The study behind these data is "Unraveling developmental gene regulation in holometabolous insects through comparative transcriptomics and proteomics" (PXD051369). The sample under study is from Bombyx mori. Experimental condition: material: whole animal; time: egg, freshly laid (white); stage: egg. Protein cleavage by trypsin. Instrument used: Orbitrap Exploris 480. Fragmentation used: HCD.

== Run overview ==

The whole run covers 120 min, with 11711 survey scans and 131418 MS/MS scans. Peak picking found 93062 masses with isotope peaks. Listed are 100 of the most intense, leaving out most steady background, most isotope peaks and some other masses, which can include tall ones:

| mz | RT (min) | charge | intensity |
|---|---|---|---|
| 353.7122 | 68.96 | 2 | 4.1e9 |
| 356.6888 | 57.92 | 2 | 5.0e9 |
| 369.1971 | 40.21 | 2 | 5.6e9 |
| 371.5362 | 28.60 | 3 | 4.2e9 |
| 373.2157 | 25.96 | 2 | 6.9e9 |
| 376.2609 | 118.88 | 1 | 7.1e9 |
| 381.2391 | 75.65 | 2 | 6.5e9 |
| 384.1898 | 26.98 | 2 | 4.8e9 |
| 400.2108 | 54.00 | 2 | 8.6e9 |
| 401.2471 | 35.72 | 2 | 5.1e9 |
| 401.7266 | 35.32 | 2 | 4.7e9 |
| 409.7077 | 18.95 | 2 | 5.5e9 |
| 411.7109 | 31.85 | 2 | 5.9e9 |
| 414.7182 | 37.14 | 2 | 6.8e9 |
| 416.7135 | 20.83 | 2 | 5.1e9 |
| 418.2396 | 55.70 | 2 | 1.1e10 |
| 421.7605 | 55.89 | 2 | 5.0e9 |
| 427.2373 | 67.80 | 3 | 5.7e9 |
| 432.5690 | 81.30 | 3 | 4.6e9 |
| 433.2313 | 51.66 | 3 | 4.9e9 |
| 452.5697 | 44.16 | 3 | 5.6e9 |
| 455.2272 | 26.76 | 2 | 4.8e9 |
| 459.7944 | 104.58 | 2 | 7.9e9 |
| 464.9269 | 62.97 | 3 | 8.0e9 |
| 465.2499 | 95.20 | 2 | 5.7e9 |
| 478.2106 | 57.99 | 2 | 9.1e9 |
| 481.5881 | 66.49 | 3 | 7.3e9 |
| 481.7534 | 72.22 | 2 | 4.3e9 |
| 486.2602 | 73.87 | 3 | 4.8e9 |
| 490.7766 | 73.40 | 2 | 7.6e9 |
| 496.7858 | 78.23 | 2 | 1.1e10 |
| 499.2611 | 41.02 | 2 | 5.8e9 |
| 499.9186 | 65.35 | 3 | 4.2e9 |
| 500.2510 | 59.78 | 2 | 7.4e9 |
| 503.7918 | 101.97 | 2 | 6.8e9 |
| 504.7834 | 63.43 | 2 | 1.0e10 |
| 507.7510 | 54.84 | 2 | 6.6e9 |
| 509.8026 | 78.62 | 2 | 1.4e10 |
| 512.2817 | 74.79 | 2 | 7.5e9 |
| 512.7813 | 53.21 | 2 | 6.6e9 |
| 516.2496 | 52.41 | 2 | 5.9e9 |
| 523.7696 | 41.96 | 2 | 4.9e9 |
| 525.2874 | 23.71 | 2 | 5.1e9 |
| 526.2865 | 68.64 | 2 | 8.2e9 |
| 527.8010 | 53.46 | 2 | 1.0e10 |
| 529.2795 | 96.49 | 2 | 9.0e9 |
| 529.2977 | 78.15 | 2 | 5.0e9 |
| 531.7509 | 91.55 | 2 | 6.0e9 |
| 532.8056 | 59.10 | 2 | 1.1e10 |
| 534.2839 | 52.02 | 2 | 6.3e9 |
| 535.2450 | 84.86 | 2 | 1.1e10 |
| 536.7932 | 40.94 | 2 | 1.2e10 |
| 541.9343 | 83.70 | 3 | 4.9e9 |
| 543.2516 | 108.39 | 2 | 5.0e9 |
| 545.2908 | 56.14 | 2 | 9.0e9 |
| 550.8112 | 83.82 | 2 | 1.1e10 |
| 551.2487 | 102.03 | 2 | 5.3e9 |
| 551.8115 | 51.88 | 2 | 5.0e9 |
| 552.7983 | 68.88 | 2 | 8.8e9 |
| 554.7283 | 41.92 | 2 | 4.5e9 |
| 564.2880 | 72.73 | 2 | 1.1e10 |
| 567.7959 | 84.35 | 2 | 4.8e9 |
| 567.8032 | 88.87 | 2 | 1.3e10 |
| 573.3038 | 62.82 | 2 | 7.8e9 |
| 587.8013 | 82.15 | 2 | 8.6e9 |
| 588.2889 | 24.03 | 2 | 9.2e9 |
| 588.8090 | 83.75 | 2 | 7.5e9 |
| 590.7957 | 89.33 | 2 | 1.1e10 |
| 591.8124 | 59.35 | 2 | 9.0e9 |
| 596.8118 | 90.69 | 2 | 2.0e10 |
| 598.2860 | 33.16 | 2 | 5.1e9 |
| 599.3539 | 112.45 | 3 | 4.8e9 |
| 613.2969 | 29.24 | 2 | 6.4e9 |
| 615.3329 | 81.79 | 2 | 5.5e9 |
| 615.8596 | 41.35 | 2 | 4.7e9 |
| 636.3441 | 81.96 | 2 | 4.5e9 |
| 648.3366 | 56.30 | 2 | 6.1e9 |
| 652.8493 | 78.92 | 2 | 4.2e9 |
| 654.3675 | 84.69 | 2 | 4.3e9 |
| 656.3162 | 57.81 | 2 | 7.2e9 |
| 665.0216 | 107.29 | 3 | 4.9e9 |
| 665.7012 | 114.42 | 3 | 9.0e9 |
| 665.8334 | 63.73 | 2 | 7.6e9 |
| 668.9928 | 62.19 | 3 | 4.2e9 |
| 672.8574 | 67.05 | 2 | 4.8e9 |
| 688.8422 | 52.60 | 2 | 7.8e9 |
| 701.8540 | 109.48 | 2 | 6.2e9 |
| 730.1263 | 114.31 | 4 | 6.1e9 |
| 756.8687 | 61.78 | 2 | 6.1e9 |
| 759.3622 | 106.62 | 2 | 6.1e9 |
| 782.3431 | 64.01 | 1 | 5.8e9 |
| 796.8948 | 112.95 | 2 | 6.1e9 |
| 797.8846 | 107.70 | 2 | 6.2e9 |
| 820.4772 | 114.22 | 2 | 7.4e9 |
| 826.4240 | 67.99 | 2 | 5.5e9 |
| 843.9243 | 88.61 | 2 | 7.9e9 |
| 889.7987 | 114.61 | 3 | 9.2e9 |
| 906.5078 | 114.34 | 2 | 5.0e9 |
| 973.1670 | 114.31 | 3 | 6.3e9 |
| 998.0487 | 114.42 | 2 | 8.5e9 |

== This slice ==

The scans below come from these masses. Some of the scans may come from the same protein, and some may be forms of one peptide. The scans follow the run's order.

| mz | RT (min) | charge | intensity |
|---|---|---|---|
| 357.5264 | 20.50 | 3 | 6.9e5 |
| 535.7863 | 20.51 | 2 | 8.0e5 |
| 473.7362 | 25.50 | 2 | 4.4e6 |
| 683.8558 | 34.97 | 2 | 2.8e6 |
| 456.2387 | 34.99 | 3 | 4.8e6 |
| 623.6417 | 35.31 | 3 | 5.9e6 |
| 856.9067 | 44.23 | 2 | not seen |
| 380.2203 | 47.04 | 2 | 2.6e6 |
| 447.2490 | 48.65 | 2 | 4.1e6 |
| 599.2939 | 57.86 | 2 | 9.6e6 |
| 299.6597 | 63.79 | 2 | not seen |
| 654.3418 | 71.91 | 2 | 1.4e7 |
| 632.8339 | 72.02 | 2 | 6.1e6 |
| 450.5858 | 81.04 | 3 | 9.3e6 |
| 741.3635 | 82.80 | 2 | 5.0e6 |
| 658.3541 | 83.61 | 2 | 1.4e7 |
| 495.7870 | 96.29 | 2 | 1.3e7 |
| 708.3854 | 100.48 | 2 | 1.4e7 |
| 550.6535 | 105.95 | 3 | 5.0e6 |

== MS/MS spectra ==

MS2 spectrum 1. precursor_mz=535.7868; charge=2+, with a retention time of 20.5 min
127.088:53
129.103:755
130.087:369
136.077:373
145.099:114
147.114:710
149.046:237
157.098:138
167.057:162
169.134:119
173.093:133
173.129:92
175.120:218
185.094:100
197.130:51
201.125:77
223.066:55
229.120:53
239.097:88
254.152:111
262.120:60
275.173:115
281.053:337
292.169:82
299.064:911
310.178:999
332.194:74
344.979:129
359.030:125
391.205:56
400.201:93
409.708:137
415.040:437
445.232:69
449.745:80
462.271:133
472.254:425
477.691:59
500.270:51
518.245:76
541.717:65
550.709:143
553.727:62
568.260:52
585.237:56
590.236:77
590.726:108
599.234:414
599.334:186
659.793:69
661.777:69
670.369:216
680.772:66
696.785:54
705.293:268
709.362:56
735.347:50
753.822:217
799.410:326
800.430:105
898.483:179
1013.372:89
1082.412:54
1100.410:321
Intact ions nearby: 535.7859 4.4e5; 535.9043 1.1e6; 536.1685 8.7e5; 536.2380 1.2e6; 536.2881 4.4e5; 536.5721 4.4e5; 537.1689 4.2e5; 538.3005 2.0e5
Hits:
1. ATVEAHSTVR (99%)
Protein: Cation-transporting ATPase (A0A8R2M870)
Labelled peaks:
175.120 → y1+
462.271 → y4+
599.334 → y5+
670.369 → y6+
799.410 → y7+
898.483 → y8+
449.745 → y8++
500.270 → y9++
173.093 → b2+
391.205 → y7-H2O++
254.152 → b3-H2O+
145.099 → a2+

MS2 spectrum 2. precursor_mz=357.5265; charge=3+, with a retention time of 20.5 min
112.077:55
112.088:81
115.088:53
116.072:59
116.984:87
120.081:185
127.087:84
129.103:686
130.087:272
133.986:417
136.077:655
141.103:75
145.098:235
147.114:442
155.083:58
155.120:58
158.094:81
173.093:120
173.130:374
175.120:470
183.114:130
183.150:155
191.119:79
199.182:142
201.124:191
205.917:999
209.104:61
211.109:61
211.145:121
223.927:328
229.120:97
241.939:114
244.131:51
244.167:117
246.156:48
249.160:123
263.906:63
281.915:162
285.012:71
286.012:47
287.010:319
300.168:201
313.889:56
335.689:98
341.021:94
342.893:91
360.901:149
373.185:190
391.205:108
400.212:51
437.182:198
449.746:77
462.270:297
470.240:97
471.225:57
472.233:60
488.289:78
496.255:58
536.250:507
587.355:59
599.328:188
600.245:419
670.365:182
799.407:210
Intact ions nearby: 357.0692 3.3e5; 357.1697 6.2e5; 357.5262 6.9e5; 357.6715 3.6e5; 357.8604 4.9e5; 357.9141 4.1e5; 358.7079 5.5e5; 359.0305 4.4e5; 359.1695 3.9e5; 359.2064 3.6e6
Same neutral mass as scan 1, at another charge and at about the same time. Shared peaks include scan 1's b2+, y1+, y4+, y5+, y6+, y7+ and y8++.
Hits:
1. ATVEAHSTVR (99%)
Protein: Cation-transporting ATPase (A0A8R2M870)
Labelled peaks:
175.120 → y1+
462.270 → y4+
599.328 → y5+
300.168 → y5++
670.365 → y6+
335.689 → y6++
799.407 → y7+
400.212 → y7++
449.746 → y8++
173.093 → b2+
158.094 → y1-NH3+
391.205 → y7-H2O++
155.083 → b2-H2O+
145.098 → a2+
244.167 → a3+
112.088 → imm R-NH3

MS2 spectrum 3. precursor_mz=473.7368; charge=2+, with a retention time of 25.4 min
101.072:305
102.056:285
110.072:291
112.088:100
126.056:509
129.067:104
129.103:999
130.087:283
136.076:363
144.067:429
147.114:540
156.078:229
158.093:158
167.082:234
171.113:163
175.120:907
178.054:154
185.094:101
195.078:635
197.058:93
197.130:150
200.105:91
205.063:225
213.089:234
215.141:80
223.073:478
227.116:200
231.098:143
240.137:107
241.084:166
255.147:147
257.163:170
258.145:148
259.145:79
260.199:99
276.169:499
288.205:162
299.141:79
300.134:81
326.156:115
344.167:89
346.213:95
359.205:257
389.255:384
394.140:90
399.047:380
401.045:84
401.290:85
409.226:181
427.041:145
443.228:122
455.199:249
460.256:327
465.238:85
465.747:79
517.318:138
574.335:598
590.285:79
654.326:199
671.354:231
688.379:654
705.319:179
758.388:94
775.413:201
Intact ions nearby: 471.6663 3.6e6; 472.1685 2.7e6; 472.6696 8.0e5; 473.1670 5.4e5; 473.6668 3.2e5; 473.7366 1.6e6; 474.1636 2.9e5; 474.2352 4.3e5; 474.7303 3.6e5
Hits:
1. QIDSDVNR (50%)
Protein: Rab-GAP TBC domain-containing protein (101746723, A0A8R2C7T5), if the peptide is right
Labelled peaks:
175.120 → y1+
590.285 → y5+
705.319 → y6+
158.093 → y1-NH3+
101.072 → a1+
112.088 → imm R-NH3

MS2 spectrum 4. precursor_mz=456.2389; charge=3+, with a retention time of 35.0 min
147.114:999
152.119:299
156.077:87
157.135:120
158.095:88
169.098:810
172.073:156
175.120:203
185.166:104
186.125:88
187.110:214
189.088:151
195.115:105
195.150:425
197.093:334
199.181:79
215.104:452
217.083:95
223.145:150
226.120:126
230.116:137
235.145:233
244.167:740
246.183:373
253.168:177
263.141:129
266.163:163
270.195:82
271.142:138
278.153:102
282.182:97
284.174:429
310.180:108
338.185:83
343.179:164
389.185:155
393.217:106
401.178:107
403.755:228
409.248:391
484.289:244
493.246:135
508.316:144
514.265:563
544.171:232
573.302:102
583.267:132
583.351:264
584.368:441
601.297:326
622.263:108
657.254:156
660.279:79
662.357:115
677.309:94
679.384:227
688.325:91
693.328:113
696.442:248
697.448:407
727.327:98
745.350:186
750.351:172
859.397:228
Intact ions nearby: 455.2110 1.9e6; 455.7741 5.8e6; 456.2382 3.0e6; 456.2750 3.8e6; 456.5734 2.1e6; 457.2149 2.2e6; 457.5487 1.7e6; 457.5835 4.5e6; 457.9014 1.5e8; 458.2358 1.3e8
Hits:
1. IREDSSGNVYVK (99%)
Protein: Kinesin motor domain-containing protein (A0A8R1WJQ9)
Labelled peaks:
147.114 → y1+
246.183 → y2+
409.248 → y3+
508.316 → y4+
679.384 → y6+
270.195 → b2+
514.265 → b4+
601.297 → b5+
688.325 → b6+
745.350 → b7+
859.397 → b8+
662.357 → y6-NH3+
253.168 → b2-NH3+
573.302 → a5+
271.142 → int. GNV
401.178 → int. RED

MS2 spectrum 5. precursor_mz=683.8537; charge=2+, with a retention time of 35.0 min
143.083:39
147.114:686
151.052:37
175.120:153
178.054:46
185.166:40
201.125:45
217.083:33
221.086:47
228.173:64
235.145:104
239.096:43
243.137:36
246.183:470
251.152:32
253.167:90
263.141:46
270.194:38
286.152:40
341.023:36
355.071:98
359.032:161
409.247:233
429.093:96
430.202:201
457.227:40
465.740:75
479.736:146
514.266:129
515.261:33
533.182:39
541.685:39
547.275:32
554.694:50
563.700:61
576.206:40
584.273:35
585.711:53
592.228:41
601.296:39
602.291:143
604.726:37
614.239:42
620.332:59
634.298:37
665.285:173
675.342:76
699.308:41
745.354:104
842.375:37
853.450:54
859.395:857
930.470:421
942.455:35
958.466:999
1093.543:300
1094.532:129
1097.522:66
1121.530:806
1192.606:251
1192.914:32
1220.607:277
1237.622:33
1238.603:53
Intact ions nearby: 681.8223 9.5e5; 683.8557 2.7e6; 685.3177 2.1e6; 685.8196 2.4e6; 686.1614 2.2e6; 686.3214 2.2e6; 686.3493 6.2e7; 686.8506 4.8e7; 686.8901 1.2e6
Same neutral mass as scan 4, at another charge and at about the same time. The peaks in common include scan 4's b2+, b4+, b5+, b7+, b8+, y1+, y2+ and y3+.
Hits:
1. IREDSSGNVYVK (99%)
Protein: Kinesin motor domain-containing protein (A0A8R1WJQ9)
Labelled peaks:
147.114 → y1+
246.183 → y2+
409.247 → y3+
853.450 → y8+
1097.522 → y10+
270.194 → b2+
514.266 → b4+
601.296 → b5+
745.354 → b7+
859.395 → b8+
430.202 → b8++
958.466 → b9+
479.736 → b9++
1121.530 → b10+
1220.607 → b11+
228.173 → y2-H2O+
253.167 → b2-NH3+
584.273 → b5-NH3+
842.375 → b8-NH3+
602.291 → b11-NH3++
930.470 → a9+
1192.606 → a11+
675.342 → precursor-NH3++
235.145 → int. VY-CO
263.141 → int. VY
286.152 → int. RE

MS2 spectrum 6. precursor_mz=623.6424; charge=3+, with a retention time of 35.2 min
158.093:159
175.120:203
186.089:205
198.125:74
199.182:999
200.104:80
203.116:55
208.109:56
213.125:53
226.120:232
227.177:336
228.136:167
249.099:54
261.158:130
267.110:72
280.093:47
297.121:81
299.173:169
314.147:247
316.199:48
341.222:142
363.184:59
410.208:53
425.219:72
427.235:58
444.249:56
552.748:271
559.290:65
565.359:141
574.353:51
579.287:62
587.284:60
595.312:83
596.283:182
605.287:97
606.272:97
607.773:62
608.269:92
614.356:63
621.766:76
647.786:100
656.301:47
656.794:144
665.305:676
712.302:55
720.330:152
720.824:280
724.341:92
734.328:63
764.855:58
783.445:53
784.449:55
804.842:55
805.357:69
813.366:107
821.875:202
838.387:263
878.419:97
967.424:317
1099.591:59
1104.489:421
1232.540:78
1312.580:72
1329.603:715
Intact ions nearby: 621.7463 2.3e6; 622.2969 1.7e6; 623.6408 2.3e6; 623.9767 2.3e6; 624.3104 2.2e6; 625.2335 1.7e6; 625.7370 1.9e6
Hits:
1. ILNAQPQHENQGNSYR (99%)
Protein: Uncharacterized protein (A0A8R2AQ12)
Labelled peaks:
175.120 → y1+
425.219 → y3+
596.283 → y5+
724.341 → y6+
838.387 → y7+
967.424 → y8+
1104.489 → y9+
552.748 → y9++
1232.540 → y10+
1329.603 → y11+
665.305 → y11++
764.855 → y13++
821.875 → y14++
878.419 → y15++
227.177 → b2+
341.222 → b3+
158.093 → y1-NH3+
607.773 → y10-H2O++
608.269 → y10-NH3++
1312.580 → y11-NH3+
656.301 → y11-H2O++
656.794 → y11-NH3++
720.330 → y12-H2O++
720.824 → y12-NH3++
813.366 → y14-NH3++
199.182 → a2+
186.089 → int. NA
198.125 → int. QP-CO
200.104 → int. AQ
226.120 → int. QP
228.136 → int. LN
249.099 → int. HE-H2O
267.110 → int. HE
299.173 → int. LNA
314.147 → int. NAQ
427.235 → int. LNAQ
734.328 → int. PQHENQ

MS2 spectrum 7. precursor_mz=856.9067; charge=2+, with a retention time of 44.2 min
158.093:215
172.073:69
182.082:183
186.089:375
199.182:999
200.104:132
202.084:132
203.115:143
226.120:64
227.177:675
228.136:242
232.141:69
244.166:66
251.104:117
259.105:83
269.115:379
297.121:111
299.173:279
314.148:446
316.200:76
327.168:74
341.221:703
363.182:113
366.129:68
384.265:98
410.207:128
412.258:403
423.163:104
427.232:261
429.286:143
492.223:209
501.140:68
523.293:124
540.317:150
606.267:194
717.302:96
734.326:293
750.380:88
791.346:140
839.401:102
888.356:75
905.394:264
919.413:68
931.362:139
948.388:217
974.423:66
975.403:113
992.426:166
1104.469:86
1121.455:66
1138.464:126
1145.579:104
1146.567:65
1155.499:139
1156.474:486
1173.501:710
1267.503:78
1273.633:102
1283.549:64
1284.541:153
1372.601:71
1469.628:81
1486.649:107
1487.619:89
Compared with scan 6, this peptide measures about 156.11 Da lighter. Recurring here: scan 6's b2+ and b3+. Shifted by that mass: that scan's y3+ to 269.115 (y2+ here), y9+ to 948.388 (y8+ here), y11+ to 1173.501 (y10+ here).
Hits:
1. ILNAQPQHENQGNSY (99%)
Protein: Uncharacterized protein (A0A8R2AQ12)
Labelled peaks:
182.082 → y1+
269.115 → y2+
948.388 → y8+
1173.501 → y10+
1372.601 → y12+
1486.649 → y13+
227.177 → b2+
341.221 → b3+
412.258 → b4+
540.317 → b5+
1145.579 → b10+
1273.633 → b11+
251.104 → y2-H2O+
366.129 → y3-NH3+
931.362 → y8-NH3+
1155.499 → y10-H2O+
1156.474 → y10-NH3+
1283.549 → y11-H2O+
1284.541 → y11-NH3+
523.293 → b5-NH3+
199.182 → a2+
384.265 → a4+
158.093 → int. NA-CO
172.073 → int. GN
186.089 → int. NA
200.104 → int. AQ
202.084 → int. NS
226.120 → int. QP
228.136 → int. LN
259.105 → int. GNS
299.173 → int. LNA
314.148 → int. NAQ
363.182 → int. PQH
427.232 → int. LNAQ
492.223 → int. PQHE
606.267 → int. PQHEN
734.326 → int. PQHENQ

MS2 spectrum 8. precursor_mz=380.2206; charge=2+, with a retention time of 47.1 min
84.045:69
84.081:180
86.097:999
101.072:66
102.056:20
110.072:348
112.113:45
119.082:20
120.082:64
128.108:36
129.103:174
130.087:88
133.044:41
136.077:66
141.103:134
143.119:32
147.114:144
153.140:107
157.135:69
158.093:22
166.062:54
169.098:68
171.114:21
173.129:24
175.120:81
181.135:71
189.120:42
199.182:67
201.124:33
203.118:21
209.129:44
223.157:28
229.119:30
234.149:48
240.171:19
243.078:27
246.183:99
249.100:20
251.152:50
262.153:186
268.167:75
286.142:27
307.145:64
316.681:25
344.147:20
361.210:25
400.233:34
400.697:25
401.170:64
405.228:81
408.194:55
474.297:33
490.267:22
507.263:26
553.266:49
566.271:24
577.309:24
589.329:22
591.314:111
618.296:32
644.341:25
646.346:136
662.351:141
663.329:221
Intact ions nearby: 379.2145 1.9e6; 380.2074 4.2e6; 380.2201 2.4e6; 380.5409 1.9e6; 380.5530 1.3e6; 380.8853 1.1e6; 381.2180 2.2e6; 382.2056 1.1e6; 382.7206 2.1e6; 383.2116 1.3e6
Hits:
1. IGDIDVK (90%)
Protein: Actin-related protein 2 (A0A8R2RAI0)
Labelled peaks:
147.114 → y1+
246.183 → y2+
361.210 → y3+
474.297 → y4+
589.329 → y5+
646.346 → y6+
171.114 → b2+
286.142 → b3+
129.103 → y1-H2O+
130.087 → y1-NH3+
143.119 → a2+
344.147 → int. DID
401.170 → int. GDID
84.081 → imm K-NH3
86.097 → imm L/I

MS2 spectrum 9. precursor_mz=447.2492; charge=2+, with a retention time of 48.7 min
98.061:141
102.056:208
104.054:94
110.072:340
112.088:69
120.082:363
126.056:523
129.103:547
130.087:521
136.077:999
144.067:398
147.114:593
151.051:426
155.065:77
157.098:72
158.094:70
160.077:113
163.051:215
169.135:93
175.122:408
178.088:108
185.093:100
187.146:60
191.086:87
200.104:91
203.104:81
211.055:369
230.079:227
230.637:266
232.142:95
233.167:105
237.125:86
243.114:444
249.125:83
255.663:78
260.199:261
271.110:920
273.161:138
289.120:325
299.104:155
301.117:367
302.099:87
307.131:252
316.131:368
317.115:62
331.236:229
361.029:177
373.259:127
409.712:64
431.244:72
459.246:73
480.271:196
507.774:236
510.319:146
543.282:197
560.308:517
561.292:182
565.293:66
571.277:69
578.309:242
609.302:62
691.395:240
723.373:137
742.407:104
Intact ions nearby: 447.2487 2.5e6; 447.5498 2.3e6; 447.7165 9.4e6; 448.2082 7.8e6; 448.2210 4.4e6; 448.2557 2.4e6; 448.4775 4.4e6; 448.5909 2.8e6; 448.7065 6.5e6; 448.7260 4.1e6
Hits:
1. TTLFQQR (90%)
Protein: Chitin-binding type-2 domain-containing protein (A0A8R2AI19)
Labelled peaks:
175.122 → y1+
431.244 → y3+
578.309 → y4+
691.395 → y5+
203.104 → b2+
158.094 → y1-NH3+
561.292 → y4-NH3+
185.093 → b2-H2O+
112.088 → imm R-NH3
120.082 → imm F

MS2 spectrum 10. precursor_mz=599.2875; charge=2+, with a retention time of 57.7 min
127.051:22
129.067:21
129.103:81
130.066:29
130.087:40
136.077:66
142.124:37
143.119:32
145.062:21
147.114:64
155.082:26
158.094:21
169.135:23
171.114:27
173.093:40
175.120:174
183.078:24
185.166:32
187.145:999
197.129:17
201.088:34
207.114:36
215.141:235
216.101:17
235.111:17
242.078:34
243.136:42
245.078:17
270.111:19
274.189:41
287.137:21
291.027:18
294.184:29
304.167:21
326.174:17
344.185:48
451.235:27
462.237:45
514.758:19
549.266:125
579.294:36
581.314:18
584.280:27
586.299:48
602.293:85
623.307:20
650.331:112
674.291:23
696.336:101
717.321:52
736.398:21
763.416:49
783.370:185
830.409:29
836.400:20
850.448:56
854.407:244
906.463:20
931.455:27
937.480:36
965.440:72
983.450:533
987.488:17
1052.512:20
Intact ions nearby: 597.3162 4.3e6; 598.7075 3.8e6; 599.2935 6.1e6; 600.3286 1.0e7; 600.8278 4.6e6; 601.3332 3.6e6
Hits:
1. GSDSSLAQFER picked at isotope +1 (90%)
Protein: Kinesin motor domain-containing protein (A0A8R1WJQ9)
Labelled peaks:
175.120 → y1+
304.167 → y2+
451.235 → y3+
579.294 → y4+
650.331 → y5+
763.416 → y6+
850.448 → y7+
937.480 → y8+
1052.512 → y9+
145.062 → b2+
158.094 → y1-NH3+
287.137 → y2-NH3+
127.051 → b2-H2O+
242.078 → b3-H2O+

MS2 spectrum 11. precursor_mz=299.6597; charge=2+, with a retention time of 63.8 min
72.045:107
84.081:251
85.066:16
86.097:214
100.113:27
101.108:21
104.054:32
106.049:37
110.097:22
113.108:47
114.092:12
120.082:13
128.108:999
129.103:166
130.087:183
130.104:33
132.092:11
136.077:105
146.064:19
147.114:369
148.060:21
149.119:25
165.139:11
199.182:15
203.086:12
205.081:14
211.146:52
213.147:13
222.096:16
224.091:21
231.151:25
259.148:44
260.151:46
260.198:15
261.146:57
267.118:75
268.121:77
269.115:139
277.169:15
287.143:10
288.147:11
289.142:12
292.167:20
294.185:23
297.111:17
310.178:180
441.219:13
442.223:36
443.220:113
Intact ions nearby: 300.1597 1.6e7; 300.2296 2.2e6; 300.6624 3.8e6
Hits: unknown

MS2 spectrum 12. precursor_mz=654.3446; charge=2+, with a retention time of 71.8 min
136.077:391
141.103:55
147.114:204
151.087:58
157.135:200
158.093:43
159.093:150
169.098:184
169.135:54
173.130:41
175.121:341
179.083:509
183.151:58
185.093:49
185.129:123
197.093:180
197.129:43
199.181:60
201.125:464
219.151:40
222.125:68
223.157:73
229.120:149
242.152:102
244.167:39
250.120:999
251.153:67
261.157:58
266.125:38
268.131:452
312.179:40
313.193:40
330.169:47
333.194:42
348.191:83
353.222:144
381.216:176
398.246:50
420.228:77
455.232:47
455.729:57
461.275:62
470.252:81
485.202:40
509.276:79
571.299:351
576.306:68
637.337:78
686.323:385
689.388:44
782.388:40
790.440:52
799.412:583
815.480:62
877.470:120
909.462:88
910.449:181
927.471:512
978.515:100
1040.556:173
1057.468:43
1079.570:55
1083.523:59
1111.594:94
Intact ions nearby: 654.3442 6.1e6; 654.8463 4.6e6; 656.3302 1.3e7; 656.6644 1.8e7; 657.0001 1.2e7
Hits:
1. DLTTSTIDLSNK (99%)
Protein: Kinesin motor domain-containing protein (A0A8R1WJQ9)
Labelled peaks:
147.114 → y1+
261.157 → y2+
348.191 → y3+
461.275 → y4+
576.306 → y5+
689.388 → y6+
790.440 → y7+
877.470 → y8+
978.515 → y9+
1079.570 → y10+
229.120 → b2+
330.169 → b3+
201.125 → a2+

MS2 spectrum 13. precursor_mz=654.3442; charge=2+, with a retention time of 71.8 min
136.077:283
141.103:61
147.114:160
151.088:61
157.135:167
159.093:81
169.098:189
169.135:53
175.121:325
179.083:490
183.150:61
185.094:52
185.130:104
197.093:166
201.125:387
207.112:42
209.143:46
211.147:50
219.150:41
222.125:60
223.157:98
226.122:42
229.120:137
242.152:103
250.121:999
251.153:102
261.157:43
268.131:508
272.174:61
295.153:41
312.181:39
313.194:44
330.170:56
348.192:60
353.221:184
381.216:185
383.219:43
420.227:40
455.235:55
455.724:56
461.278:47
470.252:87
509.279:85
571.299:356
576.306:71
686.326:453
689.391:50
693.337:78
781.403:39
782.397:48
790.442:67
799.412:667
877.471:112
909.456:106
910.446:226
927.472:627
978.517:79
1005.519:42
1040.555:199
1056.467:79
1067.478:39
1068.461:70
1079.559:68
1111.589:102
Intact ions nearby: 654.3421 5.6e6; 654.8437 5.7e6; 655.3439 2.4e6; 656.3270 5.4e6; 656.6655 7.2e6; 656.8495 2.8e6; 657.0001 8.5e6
The same precursor as scan 12 and at about the same time. Shared peaks include that scan's y3+, y4+, y5+, y6+, y7+, y8+, y9+ and y10+.
Hits:
1. DLTTSTIDLSNK (90%)
Protein: Kinesin motor domain-containing protein (A0A8R1WJQ9)
Labelled peaks:
147.114 → y1+
261.157 → y2+
348.192 → y3+
461.278 → y4+
576.306 → y5+
689.391 → y6+
790.442 → y7+
877.471 → y8+
978.517 → y9+
1079.559 → y10+
229.120 → b2+
330.170 → b3+
201.125 → a2+

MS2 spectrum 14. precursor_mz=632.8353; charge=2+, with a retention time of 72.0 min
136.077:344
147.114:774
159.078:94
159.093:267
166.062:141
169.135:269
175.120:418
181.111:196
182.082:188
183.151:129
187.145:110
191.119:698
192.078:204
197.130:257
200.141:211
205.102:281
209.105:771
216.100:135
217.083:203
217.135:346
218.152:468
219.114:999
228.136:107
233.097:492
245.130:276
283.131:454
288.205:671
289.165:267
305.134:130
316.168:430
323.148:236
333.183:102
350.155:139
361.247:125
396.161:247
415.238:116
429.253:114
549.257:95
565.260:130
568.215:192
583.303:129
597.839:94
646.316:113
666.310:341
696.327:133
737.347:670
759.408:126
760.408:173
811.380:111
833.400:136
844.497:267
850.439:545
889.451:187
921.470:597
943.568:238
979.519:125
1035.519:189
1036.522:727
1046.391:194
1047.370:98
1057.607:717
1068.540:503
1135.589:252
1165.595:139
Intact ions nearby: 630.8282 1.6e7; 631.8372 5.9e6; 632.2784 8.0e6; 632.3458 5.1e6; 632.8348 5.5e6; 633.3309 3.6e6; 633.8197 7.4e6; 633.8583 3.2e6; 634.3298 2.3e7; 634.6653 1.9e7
Hits:
1. VPFALATSSSER (99%)
Protein: Pseudouridine-5'-phosphatase (A0A8R2ANG6)
Labelled peaks:
175.120 → y1+
565.260 → y5+
666.310 → y6+
737.347 → y7+
850.439 → y8+
921.470 → y9+
1068.540 → y10+
1165.595 → y11+
583.303 → y11++
197.130 → b2+
415.238 → b4+
833.400 → y8-NH3+
169.135 → a2+
316.168 → int. PFA
429.253 → int. PFAL
Likely also present: AHNVNTLLDLR, charge 2, m/z 633.36; its peaks: b2+ 209.105, y2+ 288.205, b3+ 323.148, y7+ 844.497, y8+ 943.568, y9+ 1057.607

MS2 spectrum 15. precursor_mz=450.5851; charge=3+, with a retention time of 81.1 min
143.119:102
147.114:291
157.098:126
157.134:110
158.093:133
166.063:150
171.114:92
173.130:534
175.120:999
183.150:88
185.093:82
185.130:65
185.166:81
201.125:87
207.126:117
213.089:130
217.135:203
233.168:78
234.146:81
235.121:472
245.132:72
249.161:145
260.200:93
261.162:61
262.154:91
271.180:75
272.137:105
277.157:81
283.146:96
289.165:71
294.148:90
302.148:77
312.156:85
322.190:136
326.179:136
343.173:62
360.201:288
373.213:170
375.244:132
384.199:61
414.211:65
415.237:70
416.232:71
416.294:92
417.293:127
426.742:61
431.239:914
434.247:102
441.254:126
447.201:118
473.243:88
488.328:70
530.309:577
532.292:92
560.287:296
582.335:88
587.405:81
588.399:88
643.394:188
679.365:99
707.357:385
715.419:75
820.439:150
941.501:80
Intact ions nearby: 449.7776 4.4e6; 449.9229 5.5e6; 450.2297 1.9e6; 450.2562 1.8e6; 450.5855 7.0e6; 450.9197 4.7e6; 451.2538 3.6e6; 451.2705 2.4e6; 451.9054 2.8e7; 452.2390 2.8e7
Hits:
1. PHPDIFLVAANR (99%)
Protein: Pseudouridine-5'-phosphatase (A0A8R2ANG6)
Labelled peaks:
175.120 → y1+
289.165 → y2+
360.201 → y3+
431.239 → y4+
530.309 → y5+
643.394 → y6+
235.121 → b2+
447.201 → b4+
560.287 → b5+
707.357 → b6+
820.439 → b7+
158.093 → y1-NH3+
272.137 → y2-NH3+
343.173 → y3-NH3+
414.211 → y4-NH3+
207.126 → a2+
532.292 → a5+
679.365 → a6+
143.119 → int. VA-CO
171.114 → int. VA
185.093 → int. PD-CO
213.089 → int. PD
233.168 → int. IF-CO
261.162 → int. IF
473.243 → int. PDIF

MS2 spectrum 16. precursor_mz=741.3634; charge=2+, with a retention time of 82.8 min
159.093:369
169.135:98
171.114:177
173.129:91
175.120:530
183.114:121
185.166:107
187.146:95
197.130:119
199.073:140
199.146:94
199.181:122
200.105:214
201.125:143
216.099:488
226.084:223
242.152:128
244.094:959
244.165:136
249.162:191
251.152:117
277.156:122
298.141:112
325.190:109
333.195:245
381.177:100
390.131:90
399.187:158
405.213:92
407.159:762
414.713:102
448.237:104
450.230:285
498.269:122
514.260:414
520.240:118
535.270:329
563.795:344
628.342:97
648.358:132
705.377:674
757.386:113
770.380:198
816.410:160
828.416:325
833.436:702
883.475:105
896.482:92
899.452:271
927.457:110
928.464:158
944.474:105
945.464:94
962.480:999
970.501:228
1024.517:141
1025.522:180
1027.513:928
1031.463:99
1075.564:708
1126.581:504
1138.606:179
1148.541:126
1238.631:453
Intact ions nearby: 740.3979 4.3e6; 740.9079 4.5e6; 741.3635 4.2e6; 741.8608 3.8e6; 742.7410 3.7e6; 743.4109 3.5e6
Hits:
1. NEYLEQGLSC[Carbamidomethyl]LR (99%)
Protein: Actin-related protein 2 (A0A8R2RAI0)
Labelled peaks:
175.120 → y1+
448.237 → y3+
535.270 → y4+
648.358 → y5+
705.377 → y6+
833.436 → y7+
962.480 → y8+
1075.564 → y9+
1238.631 → y10+
244.094 → b2+
407.159 → b3+
520.240 → b4+
816.410 → y7-NH3+
944.474 → y8-H2O+
226.084 → b2-H2O+
390.131 → b3-NH3+
216.099 → a2+
171.114 → int. GL
173.129 → int. LS-CO
183.114 → int. LS-H2O
201.125 → int. LS
249.162 → int. YL-CO
277.156 → int. YL

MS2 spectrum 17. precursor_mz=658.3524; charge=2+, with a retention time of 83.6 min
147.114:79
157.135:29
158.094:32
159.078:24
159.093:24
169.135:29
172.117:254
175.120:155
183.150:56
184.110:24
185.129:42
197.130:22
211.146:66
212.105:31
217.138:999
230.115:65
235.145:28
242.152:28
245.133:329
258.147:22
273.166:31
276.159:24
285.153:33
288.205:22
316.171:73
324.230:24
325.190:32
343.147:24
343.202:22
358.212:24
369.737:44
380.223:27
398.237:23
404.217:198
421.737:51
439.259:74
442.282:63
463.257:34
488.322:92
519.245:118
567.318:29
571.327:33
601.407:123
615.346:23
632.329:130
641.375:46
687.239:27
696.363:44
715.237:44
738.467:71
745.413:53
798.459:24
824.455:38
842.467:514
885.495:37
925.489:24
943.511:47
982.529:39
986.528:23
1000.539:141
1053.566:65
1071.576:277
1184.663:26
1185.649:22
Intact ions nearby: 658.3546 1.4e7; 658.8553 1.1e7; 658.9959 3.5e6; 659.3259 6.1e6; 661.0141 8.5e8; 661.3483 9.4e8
Hits:
1. MLAGTPLLDGAEK (99%)
Protein: Pseudouridine-5'-phosphatase (A0A8R2ANG6)
Labelled peaks:
147.114 → y1+
276.159 → y2+
404.217 → y4+
519.245 → y5+
632.329 → y6+
745.413 → y7+
842.467 → y8+
421.737 → y8++
943.511 → y9+
1000.539 → y10+
1071.576 → y11+
1184.663 → y12+
245.133 → b2+
316.171 → b3+
258.147 → y2-H2O+
824.455 → y8-H2O+
463.257 → y9-H2O++
982.529 → y10-H2O+
1053.566 → y11-H2O+
217.138 → a2+
157.135 → int. LA-CO
159.078 → int. GT
183.150 → int. PL-CO
185.129 → int. LA
211.146 → int. PL
212.105 → int. AGT-H2O
230.115 → int. AGT
242.152 → int. LAG
324.230 → int. PLL
343.202 → int. LAGT
439.259 → int. PLLD
567.318 → int. PLLDGA

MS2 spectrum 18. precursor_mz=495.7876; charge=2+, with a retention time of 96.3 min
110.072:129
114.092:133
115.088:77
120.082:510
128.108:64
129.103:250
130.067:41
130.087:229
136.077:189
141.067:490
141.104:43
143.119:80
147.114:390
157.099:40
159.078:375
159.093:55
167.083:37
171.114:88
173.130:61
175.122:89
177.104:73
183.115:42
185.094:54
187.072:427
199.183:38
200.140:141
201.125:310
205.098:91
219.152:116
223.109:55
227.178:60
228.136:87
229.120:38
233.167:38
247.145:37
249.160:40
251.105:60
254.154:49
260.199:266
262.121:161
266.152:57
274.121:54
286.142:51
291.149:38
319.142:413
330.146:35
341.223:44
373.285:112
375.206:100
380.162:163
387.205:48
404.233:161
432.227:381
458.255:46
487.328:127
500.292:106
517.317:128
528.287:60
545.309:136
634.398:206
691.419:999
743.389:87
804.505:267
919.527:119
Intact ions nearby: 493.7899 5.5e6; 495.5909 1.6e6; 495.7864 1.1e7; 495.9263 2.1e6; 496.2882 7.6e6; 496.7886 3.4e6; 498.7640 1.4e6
Hits:
1. ADLGFNILK (99%)
Protein: Kinesin motor domain-containing protein (A0A8R1WJQ9)
Labelled peaks:
147.114 → y1+
260.199 → y2+
373.285 → y3+
487.328 → y4+
634.398 → y5+
691.419 → y6+
804.505 → y7+
919.527 → y8+
187.072 → b2+
129.103 → y1-H2O+
130.087 → y1-NH3+
159.078 → a2+
143.119 → int. LG-CO
171.114 → int. LG
177.104 → int. GF-CO
199.183 → int. IL-CO
200.140 → int. NI-CO
201.125 → int. DL-CO
205.098 → int. GF
227.178 → int. IL
228.136 → int. NI
229.120 → int. DL
262.121 → int. FN
286.142 → int. DLG
319.142 → int. GFN
341.223 → int. NIL
375.206 → int. FNI
432.227 → int. LGFN
120.082 → imm F

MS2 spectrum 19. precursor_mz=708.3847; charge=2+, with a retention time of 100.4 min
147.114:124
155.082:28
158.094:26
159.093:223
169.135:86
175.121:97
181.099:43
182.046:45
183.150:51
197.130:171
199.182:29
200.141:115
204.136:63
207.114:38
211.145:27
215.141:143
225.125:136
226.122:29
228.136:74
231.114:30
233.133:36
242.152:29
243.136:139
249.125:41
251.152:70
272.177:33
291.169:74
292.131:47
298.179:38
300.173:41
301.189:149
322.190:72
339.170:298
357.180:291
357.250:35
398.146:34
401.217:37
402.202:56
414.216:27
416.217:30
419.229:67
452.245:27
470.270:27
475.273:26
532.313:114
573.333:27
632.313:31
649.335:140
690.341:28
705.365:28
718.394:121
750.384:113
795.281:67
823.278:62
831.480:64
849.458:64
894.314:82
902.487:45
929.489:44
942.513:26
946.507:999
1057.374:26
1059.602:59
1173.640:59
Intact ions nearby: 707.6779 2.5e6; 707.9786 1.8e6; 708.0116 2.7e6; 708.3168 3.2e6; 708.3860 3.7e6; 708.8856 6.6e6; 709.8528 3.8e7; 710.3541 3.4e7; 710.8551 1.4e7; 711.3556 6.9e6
Hits:
1. ELNLPVTPTEFR (99%)
Protein: Pseudouridine-5'-phosphatase (A0A8R2ANG6)
Labelled peaks:
175.121 → y1+
322.190 → y2+
649.335 → y5+
750.384 → y6+
849.458 → y7+
946.507 → y8+
1173.640 → y10+
243.136 → b2+
357.180 → b3+
470.270 → b4+
158.094 → y1-NH3+
632.313 → y5-NH3+
929.489 → y8-NH3+
225.125 → b2-H2O+
339.170 → b3-H2O+
215.141 → a2+
169.135 → int. PV-CO
183.150 → int. LP-CO
197.130 → int. PV
200.141 → int. LN-CO
211.145 → int. LP
228.136 → int. LN
298.179 → int. PVT

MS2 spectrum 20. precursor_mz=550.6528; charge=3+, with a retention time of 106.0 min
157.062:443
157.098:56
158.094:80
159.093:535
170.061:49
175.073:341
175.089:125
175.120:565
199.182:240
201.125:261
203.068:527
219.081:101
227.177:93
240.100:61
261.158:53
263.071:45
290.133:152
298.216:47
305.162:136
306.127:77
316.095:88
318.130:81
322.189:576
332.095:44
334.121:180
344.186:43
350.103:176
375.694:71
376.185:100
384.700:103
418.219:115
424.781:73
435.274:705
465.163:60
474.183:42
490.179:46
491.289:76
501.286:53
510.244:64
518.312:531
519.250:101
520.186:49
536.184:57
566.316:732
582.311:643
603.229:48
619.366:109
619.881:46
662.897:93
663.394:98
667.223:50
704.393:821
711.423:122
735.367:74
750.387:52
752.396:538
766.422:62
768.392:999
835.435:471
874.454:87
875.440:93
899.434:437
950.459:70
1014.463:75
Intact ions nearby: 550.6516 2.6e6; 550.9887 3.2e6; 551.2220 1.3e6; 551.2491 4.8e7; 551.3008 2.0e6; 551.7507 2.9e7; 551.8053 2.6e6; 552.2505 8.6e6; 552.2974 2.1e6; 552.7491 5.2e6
Hits:
1. DIPSFIEPRPPLIR (80%)
Protein: Kinesin motor domain-containing protein (A0A8R1WJQ9), if the peptide is right
Labelled peaks:
175.120 → y1+
424.781 → y7++
662.897 → y11++
711.423 → y12++
158.094 → y1-NH3+
201.125 → a2+
663.394 → y11++ isotope
Likely also present: SDM[Oxidation]WMIFR, charge 2, m/z 551.25; its peaks: b2+ 203.068, y2+ 322.189, b3+ 350.103, y3+ 435.274, b4+ 536.184, y4+ 566.316, b5+ 667.223, y5+ 752.396, y6+ 899.434, y7+ 1014.463

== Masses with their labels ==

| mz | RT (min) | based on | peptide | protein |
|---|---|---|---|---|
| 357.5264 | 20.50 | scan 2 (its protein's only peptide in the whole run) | ATVEAHSTVR | Cation-transporting ATPase (A0A8R2M870) (rests on one peptide) |
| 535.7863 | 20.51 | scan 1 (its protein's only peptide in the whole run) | ATVEAHSTVR | Cation-transporting ATPase (A0A8R2M870) (rests on one peptide) |
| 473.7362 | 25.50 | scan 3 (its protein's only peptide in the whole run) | QIDSDVNR (uncertain) | Rab-GAP TBC domain-containing protein (A0A8R2C7T5), if the peptide is right (rests on one peptide) |
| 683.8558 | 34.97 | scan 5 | IREDSSGNVYVK | Kinesin motor domain-containing protein (A0A8R1WJQ9) |
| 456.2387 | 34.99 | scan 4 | IREDSSGNVYVK | Kinesin motor domain-containing protein (A0A8R1WJQ9) |
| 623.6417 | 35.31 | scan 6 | ILNAQPQHENQGNSYR | Uncharacterized protein (A0A8R2AQ12) |
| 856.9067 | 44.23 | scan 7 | ILNAQPQHENQGNSY | Uncharacterized protein (A0A8R2AQ12) |
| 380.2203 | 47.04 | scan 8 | IGDIDVK | Actin-related protein 2 (A0A8R2RAI0) |
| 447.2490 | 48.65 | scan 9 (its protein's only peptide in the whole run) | TTLFQQR | Chitin-binding type-2 domain-containing protein (A0A8R2AI19) (rests on one peptide) |
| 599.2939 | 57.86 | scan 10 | GSDSSLAQFER picked at isotope +1 | Kinesin motor domain-containing protein (A0A8R1WJQ9) |
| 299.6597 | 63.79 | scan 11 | unlabelled | - |
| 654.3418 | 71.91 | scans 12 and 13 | DLTTSTIDLSNK | Kinesin motor domain-containing protein (A0A8R1WJQ9) |
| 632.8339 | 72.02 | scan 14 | VPFALATSSSER | Pseudouridine-5'-phosphatase (A0A8R2ANG6) |
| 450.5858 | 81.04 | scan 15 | PHPDIFLVAANR | Pseudouridine-5'-phosphatase (A0A8R2ANG6) |
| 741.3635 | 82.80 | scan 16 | NEYLEQGLSC[Carbamidomethyl]LR | Actin-related protein 2 (A0A8R2RAI0) |
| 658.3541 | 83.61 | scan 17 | MLAGTPLLDGAEK | Pseudouridine-5'-phosphatase (A0A8R2ANG6) |
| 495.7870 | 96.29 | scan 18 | ADLGFNILK | Kinesin motor domain-containing protein (A0A8R1WJQ9) |
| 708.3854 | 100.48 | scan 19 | ELNLPVTPTEFR | Pseudouridine-5'-phosphatase (A0A8R2ANG6) |
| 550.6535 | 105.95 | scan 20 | DIPSFIEPRPPLIR (uncertain) | Kinesin motor domain-containing protein (A0A8R1WJQ9), if the peptide is right |

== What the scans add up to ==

- Scans 4, 5, 10, 12, 13 and 18: 4 peptides of Kinesin motor domain-containing protein (A0A8R1WJQ9). These scans cover residues 233-244, 276-287, 832-842 and 862-870 of its 1291 residues. Scan 20 may belong here too.
- Scans 6 and 7: 2 peptides of Uncharacterized protein (A0A8R2AQ12). These scans cover residues 178-193 of its 230 residues.
- Scans 8 and 16: 2 peptides of Actin-related protein 2 (A0A8R2RAI0). These scans cover residues 47-53 and 381-392 of its 399 residues.
- Scans 14, 15, 17 and 19: 4 peptides of Pseudouridine-5'-phosphatase (A0A8R2ANG6). These scans cover residues 85-96, 106-118, 128-139 and 172-183 of its 249 residues.